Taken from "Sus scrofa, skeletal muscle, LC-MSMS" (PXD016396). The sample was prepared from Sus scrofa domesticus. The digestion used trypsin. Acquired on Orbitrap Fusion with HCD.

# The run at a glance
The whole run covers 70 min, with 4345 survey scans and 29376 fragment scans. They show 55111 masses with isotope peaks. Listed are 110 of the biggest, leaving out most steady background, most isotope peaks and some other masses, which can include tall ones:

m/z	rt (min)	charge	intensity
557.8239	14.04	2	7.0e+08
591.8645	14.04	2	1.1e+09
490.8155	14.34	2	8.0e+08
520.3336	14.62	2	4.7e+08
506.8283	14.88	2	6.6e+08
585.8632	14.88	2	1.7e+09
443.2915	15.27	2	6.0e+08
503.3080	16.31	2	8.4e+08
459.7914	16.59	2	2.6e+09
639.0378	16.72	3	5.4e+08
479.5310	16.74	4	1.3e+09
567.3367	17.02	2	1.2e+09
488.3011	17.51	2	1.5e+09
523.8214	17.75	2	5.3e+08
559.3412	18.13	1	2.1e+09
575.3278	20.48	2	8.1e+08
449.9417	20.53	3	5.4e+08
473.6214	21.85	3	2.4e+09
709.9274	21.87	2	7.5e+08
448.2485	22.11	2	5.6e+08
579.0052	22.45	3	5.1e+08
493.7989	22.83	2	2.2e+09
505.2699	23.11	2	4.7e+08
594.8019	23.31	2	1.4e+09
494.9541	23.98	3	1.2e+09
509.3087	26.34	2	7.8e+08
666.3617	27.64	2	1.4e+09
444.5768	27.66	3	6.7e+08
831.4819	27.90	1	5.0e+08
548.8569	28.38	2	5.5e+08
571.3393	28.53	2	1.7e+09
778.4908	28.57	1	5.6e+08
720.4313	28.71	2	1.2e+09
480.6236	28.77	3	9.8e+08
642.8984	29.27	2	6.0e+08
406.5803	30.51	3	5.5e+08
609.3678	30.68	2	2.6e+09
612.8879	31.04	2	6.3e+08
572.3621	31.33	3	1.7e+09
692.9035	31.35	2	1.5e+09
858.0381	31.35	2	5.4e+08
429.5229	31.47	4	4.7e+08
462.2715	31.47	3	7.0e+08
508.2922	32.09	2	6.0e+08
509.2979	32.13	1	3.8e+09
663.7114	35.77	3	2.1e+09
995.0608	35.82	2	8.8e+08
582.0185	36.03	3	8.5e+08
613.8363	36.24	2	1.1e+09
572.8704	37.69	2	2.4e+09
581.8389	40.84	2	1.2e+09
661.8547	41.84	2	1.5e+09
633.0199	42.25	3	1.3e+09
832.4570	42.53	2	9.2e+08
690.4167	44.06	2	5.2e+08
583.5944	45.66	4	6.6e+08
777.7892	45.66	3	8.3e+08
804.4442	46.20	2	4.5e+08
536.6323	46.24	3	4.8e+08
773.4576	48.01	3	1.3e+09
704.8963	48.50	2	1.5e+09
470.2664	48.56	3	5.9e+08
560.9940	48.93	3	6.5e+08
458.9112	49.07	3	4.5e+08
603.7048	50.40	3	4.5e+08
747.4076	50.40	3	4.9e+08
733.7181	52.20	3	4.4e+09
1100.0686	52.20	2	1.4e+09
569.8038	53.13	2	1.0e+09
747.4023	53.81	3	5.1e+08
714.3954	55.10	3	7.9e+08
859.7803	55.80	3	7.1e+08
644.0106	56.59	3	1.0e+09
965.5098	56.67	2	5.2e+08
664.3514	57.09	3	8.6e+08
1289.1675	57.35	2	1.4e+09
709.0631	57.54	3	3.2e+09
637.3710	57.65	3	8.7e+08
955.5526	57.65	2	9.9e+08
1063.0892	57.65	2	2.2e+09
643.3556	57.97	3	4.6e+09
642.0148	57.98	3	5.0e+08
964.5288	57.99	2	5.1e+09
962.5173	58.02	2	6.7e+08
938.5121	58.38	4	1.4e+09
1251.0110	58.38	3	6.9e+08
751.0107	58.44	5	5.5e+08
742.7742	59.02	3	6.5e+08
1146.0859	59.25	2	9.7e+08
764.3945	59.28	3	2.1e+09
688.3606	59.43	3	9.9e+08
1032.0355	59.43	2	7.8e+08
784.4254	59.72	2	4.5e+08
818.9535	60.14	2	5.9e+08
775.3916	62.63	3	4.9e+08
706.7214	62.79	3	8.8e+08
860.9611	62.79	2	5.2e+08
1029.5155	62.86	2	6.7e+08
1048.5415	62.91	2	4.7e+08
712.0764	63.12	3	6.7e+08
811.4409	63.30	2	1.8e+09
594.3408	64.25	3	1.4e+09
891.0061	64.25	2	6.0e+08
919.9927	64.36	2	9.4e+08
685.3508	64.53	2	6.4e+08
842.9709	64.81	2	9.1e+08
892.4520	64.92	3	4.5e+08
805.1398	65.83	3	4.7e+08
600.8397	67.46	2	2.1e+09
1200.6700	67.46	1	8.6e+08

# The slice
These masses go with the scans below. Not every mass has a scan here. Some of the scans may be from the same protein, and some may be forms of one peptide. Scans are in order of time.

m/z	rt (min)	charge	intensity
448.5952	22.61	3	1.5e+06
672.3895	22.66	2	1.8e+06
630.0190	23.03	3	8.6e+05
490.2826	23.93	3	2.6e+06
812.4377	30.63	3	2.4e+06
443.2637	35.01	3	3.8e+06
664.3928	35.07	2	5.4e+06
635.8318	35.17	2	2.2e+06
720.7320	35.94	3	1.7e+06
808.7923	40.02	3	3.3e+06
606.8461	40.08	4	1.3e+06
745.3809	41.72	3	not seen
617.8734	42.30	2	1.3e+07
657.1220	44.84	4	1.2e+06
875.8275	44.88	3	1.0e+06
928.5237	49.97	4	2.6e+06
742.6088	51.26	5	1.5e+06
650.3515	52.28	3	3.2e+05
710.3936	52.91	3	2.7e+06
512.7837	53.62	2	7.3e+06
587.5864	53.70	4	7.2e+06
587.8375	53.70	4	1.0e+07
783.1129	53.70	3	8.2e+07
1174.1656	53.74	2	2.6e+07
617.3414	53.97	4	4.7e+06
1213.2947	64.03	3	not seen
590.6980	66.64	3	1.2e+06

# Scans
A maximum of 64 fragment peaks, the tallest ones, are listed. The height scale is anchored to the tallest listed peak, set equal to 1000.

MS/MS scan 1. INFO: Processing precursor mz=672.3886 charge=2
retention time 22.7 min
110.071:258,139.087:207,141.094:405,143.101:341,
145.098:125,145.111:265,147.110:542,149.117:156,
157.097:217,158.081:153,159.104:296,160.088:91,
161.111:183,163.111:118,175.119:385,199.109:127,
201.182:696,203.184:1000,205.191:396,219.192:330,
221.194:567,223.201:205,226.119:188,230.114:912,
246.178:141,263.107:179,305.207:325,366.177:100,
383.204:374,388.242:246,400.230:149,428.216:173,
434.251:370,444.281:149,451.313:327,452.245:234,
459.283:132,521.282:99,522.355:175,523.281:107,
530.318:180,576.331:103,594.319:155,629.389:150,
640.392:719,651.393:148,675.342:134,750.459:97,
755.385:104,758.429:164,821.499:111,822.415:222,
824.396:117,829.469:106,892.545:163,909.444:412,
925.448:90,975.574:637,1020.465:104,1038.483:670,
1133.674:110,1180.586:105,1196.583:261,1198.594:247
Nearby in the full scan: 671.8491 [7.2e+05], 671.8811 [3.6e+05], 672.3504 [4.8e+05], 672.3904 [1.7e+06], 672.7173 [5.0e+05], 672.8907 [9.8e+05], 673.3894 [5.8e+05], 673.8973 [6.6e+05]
Labelled peaks: 451.31 is y1 +K[+304.2054], 522.36 is y2 +A, 651.39 is y3 +E, 750.46 is y4 +V, 821.50 is y5 +A, 452.25 is b1 +[+304.2054]-M[+15.9949], 523.28 is b2 +A, 594.32 is b3 +A, 459.28 is b2-CH4SO, 530.32 is b3-CH4SO, 629.39 is b4-CH4SO, 758.43 is b5-CH4SO, 829.47 is b6-CH4SO, 640.39 is parent-CH4SO²⁺
Call: [+304.2054]-M[+15.9949]AAVEAK[+304.2054] (good)
Protein: Serpin domain-containing protein (A0A8D0T0Y5)

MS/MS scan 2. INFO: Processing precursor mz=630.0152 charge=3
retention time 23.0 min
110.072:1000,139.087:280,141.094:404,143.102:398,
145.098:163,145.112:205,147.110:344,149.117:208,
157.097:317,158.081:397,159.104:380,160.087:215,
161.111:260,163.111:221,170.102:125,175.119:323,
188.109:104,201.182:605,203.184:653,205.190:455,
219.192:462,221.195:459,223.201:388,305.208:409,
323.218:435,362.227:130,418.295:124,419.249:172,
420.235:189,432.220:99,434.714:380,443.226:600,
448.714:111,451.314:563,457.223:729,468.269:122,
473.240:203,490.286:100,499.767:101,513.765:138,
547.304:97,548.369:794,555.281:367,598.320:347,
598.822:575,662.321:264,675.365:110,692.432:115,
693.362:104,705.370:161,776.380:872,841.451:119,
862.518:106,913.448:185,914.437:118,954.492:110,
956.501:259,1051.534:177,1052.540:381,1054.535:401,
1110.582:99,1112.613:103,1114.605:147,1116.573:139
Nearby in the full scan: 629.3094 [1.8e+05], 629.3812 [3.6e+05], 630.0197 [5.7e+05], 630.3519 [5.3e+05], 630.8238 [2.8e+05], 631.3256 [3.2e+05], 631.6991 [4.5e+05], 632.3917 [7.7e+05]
Labelled peaks: 451.31 is y1 +K[+304.2054], 548.37 is y2 +P, 862.52 is y5 +TVN, 419.25 is b1 +[+304.2054]-N, 547.30 is b2 +Q, 776.38 is b4 +NN[+0.9840], 913.45 is b5 +H, 457.22 is b5²⁺, 513.77 is b6²⁺ +L, 448.71 is b5-NH3²⁺, 555.28 is b7-H2O²⁺, 662.32 is b9-NH3²⁺, 110.07 is Imm-H
Call: [+304.2054]-NQNN[+0.9840]HLTVNPK[+304.2054] (tentative); else [+304.2054]-NQN[+0.9840]NHLTVNPK[+304.2054] (speculative)
The doubt is over which residue is modified.
Protein: Guanylate binding protein 7 (GBP7, A0A0B8S081)

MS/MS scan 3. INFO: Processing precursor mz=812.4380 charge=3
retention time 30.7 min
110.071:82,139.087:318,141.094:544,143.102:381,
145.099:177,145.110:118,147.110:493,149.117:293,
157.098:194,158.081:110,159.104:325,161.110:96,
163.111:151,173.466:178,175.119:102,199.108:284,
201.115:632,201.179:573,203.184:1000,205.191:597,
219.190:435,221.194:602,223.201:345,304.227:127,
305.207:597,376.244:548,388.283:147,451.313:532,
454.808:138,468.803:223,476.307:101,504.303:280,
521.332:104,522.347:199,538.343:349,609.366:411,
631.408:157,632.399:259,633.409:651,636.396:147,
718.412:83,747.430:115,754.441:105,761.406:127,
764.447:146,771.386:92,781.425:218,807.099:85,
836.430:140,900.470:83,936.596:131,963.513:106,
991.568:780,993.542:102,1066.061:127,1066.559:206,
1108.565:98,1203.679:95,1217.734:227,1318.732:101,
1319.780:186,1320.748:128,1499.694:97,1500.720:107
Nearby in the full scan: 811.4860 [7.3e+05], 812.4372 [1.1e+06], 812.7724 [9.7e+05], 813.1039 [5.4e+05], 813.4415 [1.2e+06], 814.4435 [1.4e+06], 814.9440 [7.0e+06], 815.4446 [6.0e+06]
Labelled peaks: 451.31 is y1 +K[+304.2054], 522.35 is y2 +A, 636.40 is y3 +N, 764.45 is y4 +Q, 1499.69 is y10, 376.24 is b1 +[+304.2054]-A, 504.30 is b2 +Q, 936.60 is b3 +K[+304.2054], 468.80 is b3²⁺, 836.43 is b9²⁺, 747.43 is y4-NH3, 476.31 is a2, 305.21 is whole tag
Call: [+304.2054]-AQK[+304.2054]PSFC[+57.0215]EDQNAK[+304.2054] (firm)
Protein: Microtubule-associated protein (A0A480TI18)

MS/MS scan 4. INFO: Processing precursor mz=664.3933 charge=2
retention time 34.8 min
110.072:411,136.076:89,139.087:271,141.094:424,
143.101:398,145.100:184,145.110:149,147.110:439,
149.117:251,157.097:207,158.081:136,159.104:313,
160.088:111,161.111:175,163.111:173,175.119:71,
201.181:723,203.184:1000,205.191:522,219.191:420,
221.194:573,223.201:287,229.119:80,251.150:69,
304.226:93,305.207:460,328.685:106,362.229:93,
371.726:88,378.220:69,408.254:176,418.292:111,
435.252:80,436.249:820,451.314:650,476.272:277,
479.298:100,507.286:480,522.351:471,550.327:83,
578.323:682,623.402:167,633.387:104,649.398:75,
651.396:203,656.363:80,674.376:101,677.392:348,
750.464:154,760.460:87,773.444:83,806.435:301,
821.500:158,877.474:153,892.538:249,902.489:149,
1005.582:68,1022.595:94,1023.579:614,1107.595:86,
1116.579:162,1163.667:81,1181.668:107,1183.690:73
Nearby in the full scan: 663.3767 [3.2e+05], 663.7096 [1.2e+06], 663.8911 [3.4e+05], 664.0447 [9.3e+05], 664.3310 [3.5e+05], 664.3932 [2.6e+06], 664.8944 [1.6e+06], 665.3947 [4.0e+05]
Compared with scan 1, the neutral mass is about 15.99 Da lighter. Shared peaks include scan 1's y1, y2, y3, y4 and y5. Moved by the same mass: scan 1's b1 to 436.25, b2 to 507.29, b3 to 578.32.
Labelled peaks: 451.31 is y1 +K[+304.2054], 522.35 is y2 +A, 651.40 is y3 +E, 750.46 is y4 +V, 821.50 is y5 +A, 892.54 is y6 +A, 436.25 is b1 +[+304.2054]-M, 507.29 is b2 +A, 578.32 is b3 +A, 677.39 is b4 +V, 806.44 is b5 +E, 877.47 is b6 +A, 633.39 is y3-H2O, 408.25 is a1, 479.30 is a2, 550.33 is a3, 649.40 is a4
Call: [+304.2054]-MAAVEAK[+304.2054] (firm)
Protein: Serpin domain-containing protein (A0A8D0T0Y5)
Probably co-isolated: [+304.2054]-GNPTVEVDLHTAK[+304.2054], charge 3, m/z 663.71; its peaks: 476.27 is b2, 623.40 is y3, 674.38 is b4, 760.46 is y4, 773.44 is b5, 902.49 is b6, 1116.58 is b8

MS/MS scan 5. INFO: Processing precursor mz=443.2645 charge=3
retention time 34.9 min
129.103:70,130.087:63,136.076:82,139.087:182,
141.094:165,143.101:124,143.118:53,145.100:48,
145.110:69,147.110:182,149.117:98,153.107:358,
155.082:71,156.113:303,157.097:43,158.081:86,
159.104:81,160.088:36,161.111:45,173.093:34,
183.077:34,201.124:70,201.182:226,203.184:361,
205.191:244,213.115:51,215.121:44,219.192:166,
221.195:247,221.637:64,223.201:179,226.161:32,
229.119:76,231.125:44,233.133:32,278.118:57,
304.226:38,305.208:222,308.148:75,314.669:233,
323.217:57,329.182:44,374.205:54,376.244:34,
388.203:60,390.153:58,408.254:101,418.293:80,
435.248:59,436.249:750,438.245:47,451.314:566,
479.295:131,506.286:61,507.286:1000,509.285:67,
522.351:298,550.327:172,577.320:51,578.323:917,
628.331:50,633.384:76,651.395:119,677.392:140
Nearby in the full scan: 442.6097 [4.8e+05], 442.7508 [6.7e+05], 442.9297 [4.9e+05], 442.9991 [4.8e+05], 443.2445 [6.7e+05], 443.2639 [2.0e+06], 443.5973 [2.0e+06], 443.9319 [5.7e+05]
Same neutral mass as scan 4, in a different charge state and at about the same time. Shared peaks include scan 4's b1, b2, b3, b4, y1, y2 and y3.
Labelled peaks: 451.31 is y1 +K[+304.2054], 226.16 is y1²⁺, 522.35 is y2 +A, 651.40 is y3 +E, 436.25 is b1 +[+304.2054]-M, 507.29 is b2 +A, 578.32 is b3 +A, 677.39 is b4 +V, 633.38 is y3-H2O, 408.25 is a1, 479.30 is a2, 550.33 is a3, 229.12 is internal VE, 305.21 is whole tag
Call: [+304.2054]-MAAVEAK[+304.2054] (firm)
Protein: Serpin domain-containing protein (A0A8D0T0Y5)

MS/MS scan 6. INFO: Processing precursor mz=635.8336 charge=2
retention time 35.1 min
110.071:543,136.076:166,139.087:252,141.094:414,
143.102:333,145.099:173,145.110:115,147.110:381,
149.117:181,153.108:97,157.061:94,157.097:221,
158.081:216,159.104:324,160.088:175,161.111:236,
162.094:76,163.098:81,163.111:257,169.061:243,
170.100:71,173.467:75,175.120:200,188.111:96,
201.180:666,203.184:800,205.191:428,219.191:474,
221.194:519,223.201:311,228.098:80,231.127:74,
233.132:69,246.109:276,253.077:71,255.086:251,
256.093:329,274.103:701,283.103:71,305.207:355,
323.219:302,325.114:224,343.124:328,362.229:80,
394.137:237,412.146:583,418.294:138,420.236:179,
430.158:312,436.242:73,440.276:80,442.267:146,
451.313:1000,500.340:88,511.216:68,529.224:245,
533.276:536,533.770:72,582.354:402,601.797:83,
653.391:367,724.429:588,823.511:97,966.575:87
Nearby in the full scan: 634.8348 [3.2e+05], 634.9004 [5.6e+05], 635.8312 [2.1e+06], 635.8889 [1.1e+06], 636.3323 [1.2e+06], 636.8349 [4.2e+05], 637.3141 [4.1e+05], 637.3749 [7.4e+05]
Labelled peaks: 451.31 is y1 +K[+304.2054], 582.35 is y2 +M, 653.39 is y3 +A, 724.43 is y4 +A, 823.51 is y5 +V, 274.10 is b3 +[+42.0106]-SGS, 169.06 is b2-H2O, 256.09 is b3-H2O, 343.12 is b4-H2O, 430.16 is b5-H2O, 529.22 is b6-H2O, 246.11 is a3
Call: [+42.0106]-SGSSSVAAMK[+304.2054] (firm)
Protein: Uricase (GNG5, A0A8D0QZG0)

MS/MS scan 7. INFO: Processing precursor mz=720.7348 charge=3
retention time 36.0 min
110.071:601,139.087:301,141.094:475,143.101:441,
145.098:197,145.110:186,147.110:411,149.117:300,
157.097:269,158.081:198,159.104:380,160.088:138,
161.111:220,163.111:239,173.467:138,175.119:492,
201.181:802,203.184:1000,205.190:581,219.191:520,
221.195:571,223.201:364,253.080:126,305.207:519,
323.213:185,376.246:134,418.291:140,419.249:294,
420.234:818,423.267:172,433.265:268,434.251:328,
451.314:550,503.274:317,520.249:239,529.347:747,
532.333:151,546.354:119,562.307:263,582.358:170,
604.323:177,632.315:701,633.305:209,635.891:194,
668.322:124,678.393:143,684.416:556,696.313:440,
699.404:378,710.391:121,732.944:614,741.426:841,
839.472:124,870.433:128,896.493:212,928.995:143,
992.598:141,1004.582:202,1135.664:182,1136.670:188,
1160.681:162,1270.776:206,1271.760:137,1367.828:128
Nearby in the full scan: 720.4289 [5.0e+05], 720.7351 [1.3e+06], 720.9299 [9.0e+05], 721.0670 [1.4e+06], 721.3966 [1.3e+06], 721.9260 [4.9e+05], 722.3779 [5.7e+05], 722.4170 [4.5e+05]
Labelled peaks: 175.12 is y1 +R, 529.35 is y5, 741.43 is y7 +PD, 1270.78 is y9 +PK[+304.2054], 635.89 is y9²⁺, 1367.83 is y10 +P, 684.42 is y10²⁺, 732.94 is y11²⁺ +P, 420.23 is b1 +[+304.2054]-D, 696.31 is b3 +M[+15.9949]E, 710.39 is b7²⁺, 503.27 is b2-CH4SO, 632.32 is b3-CH4SO, 668.32 is a3, 699.40 is parent-CH4SO³⁺
Call: [+304.2054]-DM[+15.9949]EPPPK[+304.2054]PDVALAR (firm)
Protein: Microtubule-associated protein (A0A480TI18)

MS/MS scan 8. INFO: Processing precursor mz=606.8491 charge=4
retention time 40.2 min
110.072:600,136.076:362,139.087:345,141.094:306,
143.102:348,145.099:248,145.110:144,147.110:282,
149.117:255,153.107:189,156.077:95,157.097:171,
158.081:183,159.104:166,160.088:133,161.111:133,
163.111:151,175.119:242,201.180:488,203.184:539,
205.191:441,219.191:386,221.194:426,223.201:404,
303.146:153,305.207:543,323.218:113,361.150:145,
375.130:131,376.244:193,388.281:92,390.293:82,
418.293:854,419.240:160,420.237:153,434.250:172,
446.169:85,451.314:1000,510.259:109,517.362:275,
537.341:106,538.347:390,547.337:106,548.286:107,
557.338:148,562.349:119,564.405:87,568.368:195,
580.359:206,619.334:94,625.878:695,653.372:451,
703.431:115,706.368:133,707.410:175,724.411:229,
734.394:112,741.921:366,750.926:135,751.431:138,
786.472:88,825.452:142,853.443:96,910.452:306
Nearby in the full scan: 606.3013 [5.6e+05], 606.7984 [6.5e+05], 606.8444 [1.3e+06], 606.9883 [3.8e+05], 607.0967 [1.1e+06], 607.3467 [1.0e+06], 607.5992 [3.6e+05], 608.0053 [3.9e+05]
Labelled peaks: 451.31 is y1 +K[+304.2054], 538.35 is y2 +S, 653.37 is y3 +N[+0.9840], 724.41 is y4 +A, 825.45 is y5 +T, 418.29 is b1 +[+304.2054]-I, 517.36 is b2 +V, 703.43 is b4 +AD, 568.37 is b5²⁺ +K[+304.2054], 625.88 is b6²⁺ +D, 707.41 is b7²⁺ +Y, 750.93 is b8²⁺ +S, 741.92 is b8-H2O²⁺, 734.39 is internal ADK[+304.2054]D, 136.08 is Imm-Y, 751.43 is b8²⁺ M+1
Call: [+304.2054]-IVADK[+304.2054]DYSVTAN[+0.9840]SK[+304.2054] (firm)
Protein: L-lactate dehydrogenase B chain (LDHB, P00336)

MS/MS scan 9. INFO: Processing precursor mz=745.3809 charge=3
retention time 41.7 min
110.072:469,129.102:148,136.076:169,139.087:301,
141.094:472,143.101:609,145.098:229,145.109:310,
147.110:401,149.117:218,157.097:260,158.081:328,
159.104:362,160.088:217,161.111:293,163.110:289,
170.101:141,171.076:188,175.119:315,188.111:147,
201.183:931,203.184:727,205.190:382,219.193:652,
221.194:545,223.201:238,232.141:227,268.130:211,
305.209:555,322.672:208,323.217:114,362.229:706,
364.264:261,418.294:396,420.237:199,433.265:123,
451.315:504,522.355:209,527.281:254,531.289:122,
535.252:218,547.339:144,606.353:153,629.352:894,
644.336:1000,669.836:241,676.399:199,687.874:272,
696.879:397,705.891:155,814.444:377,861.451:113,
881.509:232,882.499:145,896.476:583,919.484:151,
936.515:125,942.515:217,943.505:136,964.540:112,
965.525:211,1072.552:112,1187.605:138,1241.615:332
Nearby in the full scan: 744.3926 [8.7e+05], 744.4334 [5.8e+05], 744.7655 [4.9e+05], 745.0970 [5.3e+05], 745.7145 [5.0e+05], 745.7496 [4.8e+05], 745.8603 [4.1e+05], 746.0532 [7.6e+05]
Labelled peaks: 175.12 is y1 +R, 232.14 is y2 +G, 531.29 is y5 +GLE, 644.34 is y6 +P[+15.9949], 322.67 is y6²⁺, 814.44 is y8 +GL, 1241.62 is y12, 669.84 is y13²⁺ +P, 629.35 is b4, 896.48 is b7 +PP[+15.9949]G, 268.13 is internal PP[+15.9949]G, 535.25 is internal PP[+15.9949]GPP[+15.9949]G
Call: [+304.2054]-GPP[+15.9949]GPP[+15.9949]GPP[+15.9949]GEQGLP[+15.9949]GLEGR (fair)
Protein: Collagen type V alpha 3 chain (COL5A3, A0A8D1M359), if the peptide is right

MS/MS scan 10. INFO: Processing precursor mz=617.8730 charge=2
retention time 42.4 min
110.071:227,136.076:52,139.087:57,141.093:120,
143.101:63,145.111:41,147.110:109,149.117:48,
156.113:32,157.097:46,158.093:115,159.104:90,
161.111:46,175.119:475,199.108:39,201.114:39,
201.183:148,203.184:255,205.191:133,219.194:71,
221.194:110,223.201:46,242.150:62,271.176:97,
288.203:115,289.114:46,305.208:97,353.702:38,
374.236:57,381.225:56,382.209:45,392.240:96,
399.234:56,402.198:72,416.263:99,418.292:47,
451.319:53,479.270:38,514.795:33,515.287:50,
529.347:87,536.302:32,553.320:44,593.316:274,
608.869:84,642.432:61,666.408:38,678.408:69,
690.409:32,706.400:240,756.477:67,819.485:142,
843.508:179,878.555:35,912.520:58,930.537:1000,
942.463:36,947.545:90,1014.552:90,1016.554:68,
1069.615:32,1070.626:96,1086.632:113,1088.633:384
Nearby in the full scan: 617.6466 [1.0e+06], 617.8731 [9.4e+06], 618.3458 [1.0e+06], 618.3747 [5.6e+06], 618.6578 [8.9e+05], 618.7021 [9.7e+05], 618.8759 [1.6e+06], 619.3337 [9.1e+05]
Labelled peaks: 175.12 is y1 +R, 288.20 is y2 +L, 416.26 is y3 +Q, 529.35 is y4 +L, 642.43 is y5 +L, 756.48 is y6 +N, 843.51 is y7 +S, 392.24 is b1 +[+304.2054]-S, 479.27 is b2 +S, 593.32 is b3 +N, 706.40 is b4 +L, 819.49 is b5 +L, 947.55 is b6 +Q, 158.09 is y1-NH3, 271.18 is y2-NH3, 399.23 is y3-NH3, 930.54 is b6-NH3, 678.41 is a4, 608.87 is parent-H2O²⁺, 242.15 is internal LQ
Call: [+304.2054]-SSNLLQLR (firm)
Protein: Serpin domain-containing protein (A0A8D0T0Y5)

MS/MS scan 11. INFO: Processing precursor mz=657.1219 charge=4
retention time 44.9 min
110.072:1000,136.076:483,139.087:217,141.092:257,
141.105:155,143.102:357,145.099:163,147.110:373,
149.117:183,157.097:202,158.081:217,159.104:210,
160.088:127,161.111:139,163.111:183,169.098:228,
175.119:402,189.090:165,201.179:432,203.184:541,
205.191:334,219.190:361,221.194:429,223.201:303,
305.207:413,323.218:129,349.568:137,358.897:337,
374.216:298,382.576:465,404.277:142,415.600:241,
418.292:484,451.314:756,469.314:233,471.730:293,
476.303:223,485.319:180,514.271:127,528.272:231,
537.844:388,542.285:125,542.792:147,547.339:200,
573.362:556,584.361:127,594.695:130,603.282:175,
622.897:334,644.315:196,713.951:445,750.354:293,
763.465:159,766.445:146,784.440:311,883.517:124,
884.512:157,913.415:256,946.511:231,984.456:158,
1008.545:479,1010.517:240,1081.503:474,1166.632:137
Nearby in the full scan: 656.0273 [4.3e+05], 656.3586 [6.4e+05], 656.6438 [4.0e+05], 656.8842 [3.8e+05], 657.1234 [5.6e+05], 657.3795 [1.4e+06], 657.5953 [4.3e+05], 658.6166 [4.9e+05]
Labelled peaks: 175.12 is y1 +R, 374.22 is y3 +AQ, 603.28 is y5 +ND, 750.35 is y6 +F, 913.42 is y7 +Y, 984.46 is y8 +A, 1081.50 is y9 +P, 469.31 is b3²⁺ +[+304.2054]-K[+304.2054]VT, 537.84 is b4²⁺ +H, 358.90 is b4³⁺, 573.36 is b5²⁺ +A, 382.58 is b5³⁺, 622.90 is b6²⁺ +V, 415.60 is b6³⁺, 713.95 is b8-H2O²⁺, 110.07 is Imm-H, 136.08 is Imm-Y
Call: [+304.2054]-K[+304.2054]VTHAVVTVPAYFNDAQR isolated at M+1 (firm)
Protein: Endoplasmic reticulum chaperone BIP (A0A4X1UFV5)

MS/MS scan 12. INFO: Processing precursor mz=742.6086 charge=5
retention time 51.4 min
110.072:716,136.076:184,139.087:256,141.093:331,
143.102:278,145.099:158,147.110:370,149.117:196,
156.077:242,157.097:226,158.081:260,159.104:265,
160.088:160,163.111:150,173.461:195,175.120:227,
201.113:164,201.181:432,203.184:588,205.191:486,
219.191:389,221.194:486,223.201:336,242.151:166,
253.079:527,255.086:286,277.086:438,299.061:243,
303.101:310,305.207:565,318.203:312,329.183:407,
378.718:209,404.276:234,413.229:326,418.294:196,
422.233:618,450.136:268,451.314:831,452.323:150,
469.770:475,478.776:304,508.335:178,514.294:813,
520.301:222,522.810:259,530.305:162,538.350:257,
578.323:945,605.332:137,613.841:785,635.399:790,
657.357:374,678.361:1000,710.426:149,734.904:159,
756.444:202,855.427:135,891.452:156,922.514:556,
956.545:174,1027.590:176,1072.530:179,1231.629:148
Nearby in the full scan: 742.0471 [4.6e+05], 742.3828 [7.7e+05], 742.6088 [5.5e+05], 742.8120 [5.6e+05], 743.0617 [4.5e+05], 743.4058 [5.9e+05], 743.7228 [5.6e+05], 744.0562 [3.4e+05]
Labelled peaks: 451.31 is y1 +K[+304.2054], 538.35 is y2 +S, 635.40 is y3 +P, 318.20 is y3²⁺, 520.30 is b3 +[+304.2054]-GSA, 657.36 is b4 +H, 329.18 is b4²⁺, 378.72 is b5²⁺ +V, 422.23 is b6²⁺ +S, 956.55 is b7 +L, 478.78 is b7²⁺, 1027.59 is b8 +A, 514.29 is b8²⁺, 578.32 is b9²⁺ +Q, 613.84 is b10²⁺ +A, 678.36 is b11²⁺ +E, 734.90 is b12²⁺ +L, 413.23 is b6-H2O²⁺, 469.77 is b7-H2O²⁺, 605.33 is b10-NH3²⁺, 891.45 is b15-NH3²⁺, 242.15 is internal LQ, 110.07 is Imm-H
Call: [+304.2054]-GSAHVSLAQAELQSDVLDDK[+304.2054]VEATPSK[+304.2054] isolated at M+1 (firm)
Protein: Microtubule-associated protein (A0A480TI18)

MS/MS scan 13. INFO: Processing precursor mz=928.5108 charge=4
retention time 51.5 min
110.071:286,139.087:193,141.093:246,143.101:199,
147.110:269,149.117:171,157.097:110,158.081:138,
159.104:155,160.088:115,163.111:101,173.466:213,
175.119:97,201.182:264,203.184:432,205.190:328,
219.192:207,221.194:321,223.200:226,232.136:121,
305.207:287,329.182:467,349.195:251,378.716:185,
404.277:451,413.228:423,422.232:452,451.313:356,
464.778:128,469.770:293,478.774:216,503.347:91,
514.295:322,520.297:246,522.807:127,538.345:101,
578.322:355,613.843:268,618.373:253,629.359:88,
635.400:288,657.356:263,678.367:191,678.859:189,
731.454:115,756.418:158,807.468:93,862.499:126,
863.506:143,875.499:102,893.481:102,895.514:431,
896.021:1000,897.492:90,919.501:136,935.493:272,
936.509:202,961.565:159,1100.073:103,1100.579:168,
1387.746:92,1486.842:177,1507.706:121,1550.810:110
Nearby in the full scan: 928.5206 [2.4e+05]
Labelled peaks: 451.31 is y1 +K[+304.2054], 538.35 is y2 +S, 635.40 is y3 +P, 936.51 is y6 +EAT, 520.30 is b3 +[+304.2054]-GSA, 657.36 is b4 +H, 329.18 is b4²⁺, 756.42 is b5 +V, 378.72 is b5²⁺, 422.23 is b6²⁺ +S, 478.77 is b7²⁺ +L, 514.30 is b8²⁺ +A, 578.32 is b9²⁺ +Q, 613.84 is b10²⁺ +A, 678.37 is b11²⁺ +E, 618.37 is y3-NH3, 919.50 is y6-NH3, 897.49 is y11-NH3²⁺, 413.23 is b6-H2O²⁺, 469.77 is b7-H2O²⁺, 629.36 is a4, 110.07 is Imm-H
Call: [+304.2054]-GSAHVSLAQAELQSDVLDDK[+304.2054]VEATPSK[+304.2054] isolated at M+3 (good)
Protein: Microtubule-associated protein (A0A480TI18)

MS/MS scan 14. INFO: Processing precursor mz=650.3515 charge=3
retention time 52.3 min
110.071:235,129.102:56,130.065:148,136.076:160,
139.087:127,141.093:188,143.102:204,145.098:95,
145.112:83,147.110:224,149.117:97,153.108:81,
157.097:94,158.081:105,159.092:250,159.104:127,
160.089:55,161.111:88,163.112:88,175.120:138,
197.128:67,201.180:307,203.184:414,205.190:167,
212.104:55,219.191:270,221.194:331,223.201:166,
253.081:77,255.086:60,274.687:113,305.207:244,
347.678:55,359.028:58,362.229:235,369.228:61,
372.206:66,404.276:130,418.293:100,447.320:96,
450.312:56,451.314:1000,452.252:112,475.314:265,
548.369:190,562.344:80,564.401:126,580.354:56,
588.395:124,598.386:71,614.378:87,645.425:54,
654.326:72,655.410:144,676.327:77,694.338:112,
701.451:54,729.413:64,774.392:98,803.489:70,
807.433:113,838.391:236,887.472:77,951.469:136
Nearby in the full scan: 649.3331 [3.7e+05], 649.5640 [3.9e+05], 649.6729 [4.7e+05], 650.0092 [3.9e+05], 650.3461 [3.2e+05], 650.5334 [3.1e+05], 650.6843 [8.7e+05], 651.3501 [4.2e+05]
Labelled peaks: 451.31 is y1 +K[+304.2054], 598.39 is y2 +F, 655.41 is y3 +G, 452.25 is b1 +[+304.2054]-M[+15.9949], 838.39 is b4 +QEE, 951.47 is b5 +L, 774.39 is b4-CH4SO, 887.47 is b5-CH4SO
Call: [+304.2054]-M[+15.9949]QEELLTEGFK[+304.2054] (firm)
Protein: Guanylate binding protein 7 (GBP7, A0A0B8S081)

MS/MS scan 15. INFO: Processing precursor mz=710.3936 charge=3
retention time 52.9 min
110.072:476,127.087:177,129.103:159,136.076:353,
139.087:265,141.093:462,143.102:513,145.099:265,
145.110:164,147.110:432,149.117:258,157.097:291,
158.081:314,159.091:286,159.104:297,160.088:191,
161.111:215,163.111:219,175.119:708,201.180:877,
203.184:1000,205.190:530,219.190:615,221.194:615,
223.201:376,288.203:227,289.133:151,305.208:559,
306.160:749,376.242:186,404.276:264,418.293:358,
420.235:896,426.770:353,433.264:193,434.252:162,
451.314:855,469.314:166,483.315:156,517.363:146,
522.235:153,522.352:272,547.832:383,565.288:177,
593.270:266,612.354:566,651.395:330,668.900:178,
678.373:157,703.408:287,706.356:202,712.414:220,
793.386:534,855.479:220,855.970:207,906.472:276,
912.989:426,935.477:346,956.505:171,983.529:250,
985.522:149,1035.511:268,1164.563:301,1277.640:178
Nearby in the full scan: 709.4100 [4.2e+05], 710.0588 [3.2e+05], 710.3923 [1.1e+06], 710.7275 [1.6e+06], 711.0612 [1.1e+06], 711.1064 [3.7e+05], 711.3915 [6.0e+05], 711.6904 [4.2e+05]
Labelled peaks: 175.12 is y1 +R, 306.16 is y2 +M, 522.24 is y4 +SE, 593.27 is y5 +A, 706.36 is y6 +L, 793.39 is y7 +S, 906.47 is y8 +I, 1035.51 is y9 +E, 1164.56 is y10 +E, 1277.64 is y11 +L, 855.48 is y12²⁺ +K[+304.2054], 420.24 is b1 +[+304.2054]-D, 426.77 is b2²⁺ +K[+304.2054], 483.32 is b3²⁺ +L, 547.83 is b4²⁺ +E, 612.35 is b5²⁺ +E, 668.90 is b6²⁺ +I, 712.41 is b7²⁺ +S, 289.13 is y2-NH3, 703.41 is b7-H2O²⁺
Call: [+304.2054]-DK[+304.2054]LEEISLASEMR (firm)
Protein: Microtubule-associated protein (A0A480TI18)

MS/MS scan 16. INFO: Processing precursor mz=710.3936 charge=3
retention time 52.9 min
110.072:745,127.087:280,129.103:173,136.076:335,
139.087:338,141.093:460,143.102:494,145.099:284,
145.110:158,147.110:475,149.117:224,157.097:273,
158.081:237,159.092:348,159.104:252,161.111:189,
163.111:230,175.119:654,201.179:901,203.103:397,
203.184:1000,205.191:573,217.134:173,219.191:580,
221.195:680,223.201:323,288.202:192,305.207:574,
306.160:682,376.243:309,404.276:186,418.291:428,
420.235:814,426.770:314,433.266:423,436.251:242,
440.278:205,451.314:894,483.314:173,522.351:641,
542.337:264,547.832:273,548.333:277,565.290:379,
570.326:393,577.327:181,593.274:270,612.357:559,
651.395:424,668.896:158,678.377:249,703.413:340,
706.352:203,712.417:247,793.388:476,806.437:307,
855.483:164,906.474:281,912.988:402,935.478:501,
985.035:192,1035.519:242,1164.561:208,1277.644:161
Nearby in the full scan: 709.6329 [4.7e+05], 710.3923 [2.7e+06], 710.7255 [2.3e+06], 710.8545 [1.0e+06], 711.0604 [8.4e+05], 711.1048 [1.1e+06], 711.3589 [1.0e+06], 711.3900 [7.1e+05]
Same precursor as scan 15 and at about the same time. Shared peaks include that scan's y5, y6, y7, y8, y9, y10, y11 and y12²⁺.
Labelled peaks: 175.12 is y1 +R, 306.16 is y2 +M, 593.27 is y5 +ASE, 706.35 is y6 +L, 793.39 is y7 +S, 906.47 is y8 +I, 1035.52 is y9 +E, 1164.56 is y10 +E, 1277.64 is y11 +L, 855.48 is y12²⁺ +K[+304.2054], 420.24 is b1 +[+304.2054]-D, 426.77 is b2²⁺ +K[+304.2054], 483.31 is b3²⁺ +L, 547.83 is b4²⁺ +E, 612.36 is b5²⁺ +E, 668.90 is b6²⁺ +I, 712.42 is b7²⁺ +S, 703.41 is b7-H2O²⁺, 548.33 is b4²⁺ M+1
Call: [+304.2054]-DK[+304.2054]LEEISLASEMR (firm)
Protein: Microtubule-associated protein (A0A480TI18)

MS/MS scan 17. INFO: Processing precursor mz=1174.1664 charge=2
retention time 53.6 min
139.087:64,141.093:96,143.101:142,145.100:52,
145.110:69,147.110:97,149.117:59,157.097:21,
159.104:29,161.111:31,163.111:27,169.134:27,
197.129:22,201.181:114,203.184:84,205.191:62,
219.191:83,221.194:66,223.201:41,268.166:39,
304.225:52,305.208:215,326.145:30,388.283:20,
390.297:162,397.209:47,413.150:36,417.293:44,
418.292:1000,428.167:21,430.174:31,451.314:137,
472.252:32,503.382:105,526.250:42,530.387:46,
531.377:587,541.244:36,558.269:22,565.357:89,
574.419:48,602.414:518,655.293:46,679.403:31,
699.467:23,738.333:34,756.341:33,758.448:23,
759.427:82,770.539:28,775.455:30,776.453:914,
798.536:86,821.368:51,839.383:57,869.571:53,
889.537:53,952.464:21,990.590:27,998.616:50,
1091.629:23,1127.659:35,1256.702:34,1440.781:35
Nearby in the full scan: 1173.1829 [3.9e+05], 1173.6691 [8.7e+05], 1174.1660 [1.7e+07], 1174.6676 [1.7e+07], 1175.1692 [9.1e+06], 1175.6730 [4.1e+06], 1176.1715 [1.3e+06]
Labelled peaks: 451.31 is y1 +K[+304.2054], 565.36 is y2 +N, 679.40 is y3 +N, 776.45 is y4 +P, 889.54 is y5 +I, 990.59 is y6 +T, 1091.63 is y7 +T, 418.29 is b1 +[+304.2054]-L, 531.38 is b2 +I, 602.41 is b3 +A, 699.47 is b4 +P, 798.54 is b5 +V, 869.57 is b6 +A, 998.62 is b7 +E, 1127.66 is b8 +E, 1256.70 is b9 +E, 758.45 is y4-H2O, 759.43 is y4-NH3, 1440.78 is b11-H2O, 390.30 is a1, 503.38 is a2, 574.42 is a3, 770.54 is a5, 169.13 is internal PV-CO, 197.13 is internal PV, 268.17 is internal APV, 326.15 is internal PNN, 397.21 is internal PVAE, 526.25 is internal PVAEE, 655.29 is internal PVAEEE
Call: [+304.2054]-LIAPVAEEETTIPNNK[+304.2054] (firm)
Protein: L-lactate dehydrogenase B chain (LDHB, P00336)

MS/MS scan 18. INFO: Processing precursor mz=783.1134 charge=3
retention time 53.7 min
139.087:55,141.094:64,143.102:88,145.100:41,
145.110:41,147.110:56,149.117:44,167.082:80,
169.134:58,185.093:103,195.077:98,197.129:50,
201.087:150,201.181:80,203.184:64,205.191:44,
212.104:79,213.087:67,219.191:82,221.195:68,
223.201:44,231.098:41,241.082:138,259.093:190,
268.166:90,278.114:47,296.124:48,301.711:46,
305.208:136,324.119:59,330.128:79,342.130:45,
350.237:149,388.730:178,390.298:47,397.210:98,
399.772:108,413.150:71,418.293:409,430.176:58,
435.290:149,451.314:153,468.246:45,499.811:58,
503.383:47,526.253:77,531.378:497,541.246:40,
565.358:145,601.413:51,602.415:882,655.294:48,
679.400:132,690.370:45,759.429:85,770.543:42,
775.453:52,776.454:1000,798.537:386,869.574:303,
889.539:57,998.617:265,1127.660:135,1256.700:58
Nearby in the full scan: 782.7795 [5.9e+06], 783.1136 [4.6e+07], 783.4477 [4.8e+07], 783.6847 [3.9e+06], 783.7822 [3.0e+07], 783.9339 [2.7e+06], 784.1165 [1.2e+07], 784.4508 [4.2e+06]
The same neutral mass as scan 17, in a different charge state and at about the same time. Shared peaks include that scan's b7, b8, b9, y1, y2, y3, y4 and y5.
Labelled peaks: 451.31 is y1 +K[+304.2054], 565.36 is y2 +N, 679.40 is y3 +N, 776.45 is y4 +P, 388.73 is y4²⁺, 889.54 is y5 +I, 418.29 is b1 +[+304.2054]-L, 531.38 is b2 +I, 602.42 is b3 +A, 798.54 is b5 +PV, 869.57 is b6 +A, 998.62 is b7 +E, 1127.66 is b8 +E, 1256.70 is b9 +E, 759.43 is y4-NH3, 390.30 is a1, 503.38 is a2, 770.54 is a5, 169.13 is internal PV-CO, 197.13 is internal PV, 201.09 is internal AE, 212.10 is internal PN, 213.09 is internal ET-H2O, 231.10 is internal ET, 241.08 is internal EE-H2O, 259.09 is internal EE, 268.17 is internal APV, 330.13 is internal AEE, 397.21 is internal PVAE, 526.25 is internal PVAEE, 655.29 is internal PVAEEE
Call: [+304.2054]-LIAPVAEEETTIPNNK[+304.2054] (firm)
Protein: L-lactate dehydrogenase B chain (LDHB, P00336)

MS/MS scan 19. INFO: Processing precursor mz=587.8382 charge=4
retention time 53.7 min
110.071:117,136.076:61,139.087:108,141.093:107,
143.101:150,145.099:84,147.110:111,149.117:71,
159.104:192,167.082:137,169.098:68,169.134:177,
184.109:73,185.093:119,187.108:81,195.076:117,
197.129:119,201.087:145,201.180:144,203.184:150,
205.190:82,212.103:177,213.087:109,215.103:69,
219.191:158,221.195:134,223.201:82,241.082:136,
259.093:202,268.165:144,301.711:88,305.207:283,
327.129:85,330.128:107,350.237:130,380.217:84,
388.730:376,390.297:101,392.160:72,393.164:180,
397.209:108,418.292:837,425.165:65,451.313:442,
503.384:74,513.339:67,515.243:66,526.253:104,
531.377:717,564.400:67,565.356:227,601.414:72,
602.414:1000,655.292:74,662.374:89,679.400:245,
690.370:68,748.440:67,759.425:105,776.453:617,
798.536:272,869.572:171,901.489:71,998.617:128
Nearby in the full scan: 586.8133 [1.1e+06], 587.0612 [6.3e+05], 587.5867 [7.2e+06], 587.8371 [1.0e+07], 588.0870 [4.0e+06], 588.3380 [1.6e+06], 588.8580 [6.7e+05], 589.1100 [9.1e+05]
Labelled peaks: 451.31 is y1 +K[+304.2054], 565.36 is y2 +N, 679.40 is y3 +N, 776.45 is y4 +P, 388.73 is y4²⁺, 418.29 is b1 +[+304.2054]-L, 531.38 is b2 +I, 602.41 is b3 +A, 798.54 is b5 +PV, 869.57 is b6 +A, 998.62 is b7 +E, 662.37 is y3-NH3, 759.43 is y4-NH3, 380.22 is y4-NH3²⁺, 390.30 is a1, 503.38 is a2, 169.10 is internal AP, 169.13 is internal PV-CO, 184.11 is internal PN-CO, 197.13 is internal PV, 201.09 is internal AE, 212.10 is internal PN, 241.08 is internal EE-H2O, 259.09 is internal EE, 268.17 is internal APV, 330.13 is internal AEE, 655.29 is internal PVAEEE
Call: [+304.2054]-LIAPVAEEETTIPNNK[+304.2054] isolated at M+1 (firm)
Protein: L-lactate dehydrogenase B chain (LDHB, P00336)

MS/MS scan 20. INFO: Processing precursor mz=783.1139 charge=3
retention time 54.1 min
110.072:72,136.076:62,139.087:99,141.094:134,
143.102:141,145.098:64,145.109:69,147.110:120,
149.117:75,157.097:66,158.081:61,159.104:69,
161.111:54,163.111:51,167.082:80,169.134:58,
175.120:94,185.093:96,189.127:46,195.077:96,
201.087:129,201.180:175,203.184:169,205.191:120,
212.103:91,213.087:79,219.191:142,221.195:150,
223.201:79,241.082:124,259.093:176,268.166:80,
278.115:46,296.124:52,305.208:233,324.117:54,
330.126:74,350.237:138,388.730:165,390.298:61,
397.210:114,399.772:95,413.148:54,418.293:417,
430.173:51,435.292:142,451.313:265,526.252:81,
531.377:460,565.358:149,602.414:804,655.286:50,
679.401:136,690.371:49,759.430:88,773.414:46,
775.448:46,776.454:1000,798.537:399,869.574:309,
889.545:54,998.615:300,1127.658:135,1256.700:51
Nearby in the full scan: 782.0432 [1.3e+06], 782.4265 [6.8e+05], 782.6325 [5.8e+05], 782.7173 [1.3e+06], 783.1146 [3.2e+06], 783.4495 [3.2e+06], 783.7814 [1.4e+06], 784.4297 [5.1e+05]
The same precursor as scan 18 and at about the same time. Recurring here: scan 18's b8, b9, y1, y2, y3, y4, y4²⁺ and y5.
Labelled peaks: 451.31 is y1 +K[+304.2054], 565.36 is y2 +N, 679.40 is y3 +N, 776.45 is y4 +P, 388.73 is y4²⁺, 889.55 is y5 +I, 418.29 is b1 +[+304.2054]-L, 531.38 is b2 +I, 602.41 is b3 +A, 798.54 is b5 +PV, 869.57 is b6 +A, 998.62 is b7 +E, 1127.66 is b8 +E, 1256.70 is b9 +E, 759.43 is y4-NH3, 390.30 is a1, 201.09 is internal AE, 212.10 is internal PN, 241.08 is internal EE-H2O, 259.09 is internal EE, 268.17 is internal APV, 330.13 is internal AEE, 526.25 is internal PVAEE, 655.29 is internal PVAEEE
Call: [+304.2054]-LIAPVAEEETTIPNNK[+304.2054] (firm)
Protein: L-lactate dehydrogenase B chain (LDHB, P00336)

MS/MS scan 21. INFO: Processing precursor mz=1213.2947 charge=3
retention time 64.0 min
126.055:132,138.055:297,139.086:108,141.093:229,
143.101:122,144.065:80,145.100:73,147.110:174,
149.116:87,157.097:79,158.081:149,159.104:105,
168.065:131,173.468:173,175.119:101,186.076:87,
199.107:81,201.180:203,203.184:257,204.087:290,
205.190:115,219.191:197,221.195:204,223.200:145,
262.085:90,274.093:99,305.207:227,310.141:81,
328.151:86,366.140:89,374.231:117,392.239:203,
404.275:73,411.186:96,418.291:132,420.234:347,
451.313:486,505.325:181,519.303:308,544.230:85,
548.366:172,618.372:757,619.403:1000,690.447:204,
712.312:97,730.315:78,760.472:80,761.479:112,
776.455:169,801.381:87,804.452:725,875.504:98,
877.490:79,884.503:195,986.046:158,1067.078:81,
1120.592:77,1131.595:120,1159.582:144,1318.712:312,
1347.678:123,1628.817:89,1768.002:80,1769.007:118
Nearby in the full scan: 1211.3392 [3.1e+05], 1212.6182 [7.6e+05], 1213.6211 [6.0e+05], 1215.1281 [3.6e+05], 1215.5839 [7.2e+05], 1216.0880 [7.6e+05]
Labelled peaks: 451.31 is y1 +K[+304.2054], 619.40 is y3 +PA, 690.45 is y4 +A, 761.48 is y5 +A, 1318.71 is y10, 420.23 is b1 +[+304.2054]-D, 519.30 is b2 +V, 618.37 is b3 +V, 804.45 is b4 +W, 1131.60 is b7 +PTE, 1347.68 is b9 +TD, 505.33 is y2-NH3, 1628.82 is b12-H2O, 392.24 is a1, 776.46 is a4, 199.11 is internal PT, 262.09 is internal NM[+15.9949], 328.15 is internal PTE
Call: [+304.2054]-DVVWPTETDVSLAENM[+15.9949]VLPTETEAAPAK[+304.2054] (good)
Protein: Microtubule-associated protein (A0A480TI18)

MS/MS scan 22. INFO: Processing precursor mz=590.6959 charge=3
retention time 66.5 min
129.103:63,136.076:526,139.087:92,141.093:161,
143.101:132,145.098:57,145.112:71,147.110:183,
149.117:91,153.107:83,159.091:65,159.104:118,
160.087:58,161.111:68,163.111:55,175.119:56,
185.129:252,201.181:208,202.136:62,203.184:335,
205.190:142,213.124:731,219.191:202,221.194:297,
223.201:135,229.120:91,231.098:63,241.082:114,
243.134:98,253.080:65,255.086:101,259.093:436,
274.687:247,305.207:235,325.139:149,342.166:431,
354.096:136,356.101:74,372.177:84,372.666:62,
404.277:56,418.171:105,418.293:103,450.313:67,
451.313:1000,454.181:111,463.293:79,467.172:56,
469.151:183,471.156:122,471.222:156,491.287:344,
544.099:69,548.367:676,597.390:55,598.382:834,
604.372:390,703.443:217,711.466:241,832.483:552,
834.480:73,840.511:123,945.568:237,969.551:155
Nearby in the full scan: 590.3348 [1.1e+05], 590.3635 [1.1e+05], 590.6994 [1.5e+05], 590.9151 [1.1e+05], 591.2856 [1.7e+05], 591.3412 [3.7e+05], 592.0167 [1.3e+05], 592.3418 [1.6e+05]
Labelled peaks: 451.31 is y1 +K[+304.2054], 548.37 is y2 +P, 274.69 is y2²⁺, 491.29 is b1 +[+304.2054]-W, 604.37 is b2 +I, 703.44 is b3 +V, 832.48 is b4 +E, 945.57 is b5 +L, 463.29 is a1, 136.08 is Imm-Y, 159.09 is Imm-W
Call: [+304.2054]-WIVELYLPK[+304.2054] isolated at M+1 (firm)
Protein: Serpin domain-containing protein (A0A8D0T0Y5)

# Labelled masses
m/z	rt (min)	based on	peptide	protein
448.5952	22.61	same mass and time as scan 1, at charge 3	[+304.2054]-M[+15.9949]AAVEAK[+304.2054]	Serpin domain-containing protein (A0A8D0T0Y5)
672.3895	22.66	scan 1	[+304.2054]-M[+15.9949]AAVEAK[+304.2054]	Serpin domain-containing protein (A0A8D0T0Y5)
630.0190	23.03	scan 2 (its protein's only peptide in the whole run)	[+304.2054]-NQNN[+0.9840]HLTVNPK[+304.2054] (site uncertain)	GBP7 (rests on one peptide)
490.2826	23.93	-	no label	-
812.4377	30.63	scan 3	[+304.2054]-AQK[+304.2054]PSFC[+57.0215]EDQNAK[+304.2054]	Microtubule-associated protein (A0A480TI18)
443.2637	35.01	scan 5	[+304.2054]-MAAVEAK[+304.2054]	Serpin domain-containing protein (A0A8D0T0Y5)
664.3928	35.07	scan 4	[+304.2054]-MAAVEAK[+304.2054]	Serpin domain-containing protein (A0A8D0T0Y5)
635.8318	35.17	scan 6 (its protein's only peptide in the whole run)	[+42.0106]-SGSSSVAAMK[+304.2054]	GNG5 (rests on one peptide)
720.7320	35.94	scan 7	[+304.2054]-DM[+15.9949]EPPPK[+304.2054]PDVALAR	Microtubule-associated protein (A0A480TI18)
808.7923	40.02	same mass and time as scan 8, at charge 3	[+304.2054]-IVADK[+304.2054]DYSVTAN[+0.9840]SK[+304.2054]	LDHB
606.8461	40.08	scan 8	[+304.2054]-IVADK[+304.2054]DYSVTAN[+0.9840]SK[+304.2054]	LDHB
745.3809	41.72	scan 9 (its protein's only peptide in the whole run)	[+304.2054]-GPP[+15.9949]GPP[+15.9949]GPP[+15.9949]GEQGLP[+15.9949]GLEGR (uncertain)	COL5A3, if the peptide is right (rests on one peptide)
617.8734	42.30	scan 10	[+304.2054]-SSNLLQLR	Serpin domain-containing protein (A0A8D0T0Y5)
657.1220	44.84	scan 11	[+304.2054]-K[+304.2054]VTHAVVTVPAYFNDAQR isolated at M+1	Endoplasmic reticulum chaperone BIP (A0A4X1UFV5)
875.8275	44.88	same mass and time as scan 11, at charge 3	[+304.2054]-K[+304.2054]VTHAVVTVPAYFNDAQR isolated at M+1	Endoplasmic reticulum chaperone BIP (A0A4X1UFV5)
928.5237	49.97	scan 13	[+304.2054]-GSAHVSLAQAELQSDVLDDK[+304.2054]VEATPSK[+304.2054] isolated at M+3	Microtubule-associated protein (A0A480TI18)
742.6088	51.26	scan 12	[+304.2054]-GSAHVSLAQAELQSDVLDDK[+304.2054]VEATPSK[+304.2054] isolated at M+1	Microtubule-associated protein (A0A480TI18)
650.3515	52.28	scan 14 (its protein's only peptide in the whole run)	[+304.2054]-M[+15.9949]QEELLTEGFK[+304.2054]	GBP7 (rests on one peptide)
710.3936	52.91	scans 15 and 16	[+304.2054]-DK[+304.2054]LEEISLASEMR	Microtubule-associated protein (A0A480TI18)
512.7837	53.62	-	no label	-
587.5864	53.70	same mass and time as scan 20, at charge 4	[+304.2054]-LIAPVAEEETTIPNNK[+304.2054]	LDHB
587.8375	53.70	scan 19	[+304.2054]-LIAPVAEEETTIPNNK[+304.2054] isolated at M+1	LDHB
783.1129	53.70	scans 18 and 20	[+304.2054]-LIAPVAEEETTIPNNK[+304.2054]	LDHB
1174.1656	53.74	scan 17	[+304.2054]-LIAPVAEEETTIPNNK[+304.2054]	LDHB
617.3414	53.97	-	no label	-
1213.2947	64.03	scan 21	[+304.2054]-DVVWPTETDVSLAENM[+15.9949]VLPTETEAAPAK[+304.2054]	Microtubule-associated protein (A0A480TI18)
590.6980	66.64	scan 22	[+304.2054]-WIVELYLPK[+304.2054] isolated at M+1	Serpin domain-containing protein (A0A8D0T0Y5)

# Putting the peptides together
- Scans 1, 4, 5, 10 and 22: 3 peptides of Serpin domain-containing protein (A0A8D0T0Y5). These scans cover residues 127-134, 282-288 and 305-313 of its 415 residues.
- Scans 2 and 14: 2 peptides of Guanylate binding protein 7 (GBP7, A0A0B8S081). These scans cover residues 16-26 and 555-565 of its 633 residues.
- Scans 3, 7, 12, 13, 15, 16 and 21: 5 peptides of Microtubule-associated protein (A0A480TI18). These scans cover residues 278-291, 320-347, 1582-1594 and 1620-1659 of its 2298 residues.
- Scans 8, 17, 18, 19 and 20: 2 peptides of L-lactate dehydrogenase B chain (LDHB, P00336). These scans cover residues 8-23 and 78-91 of its 334 residues.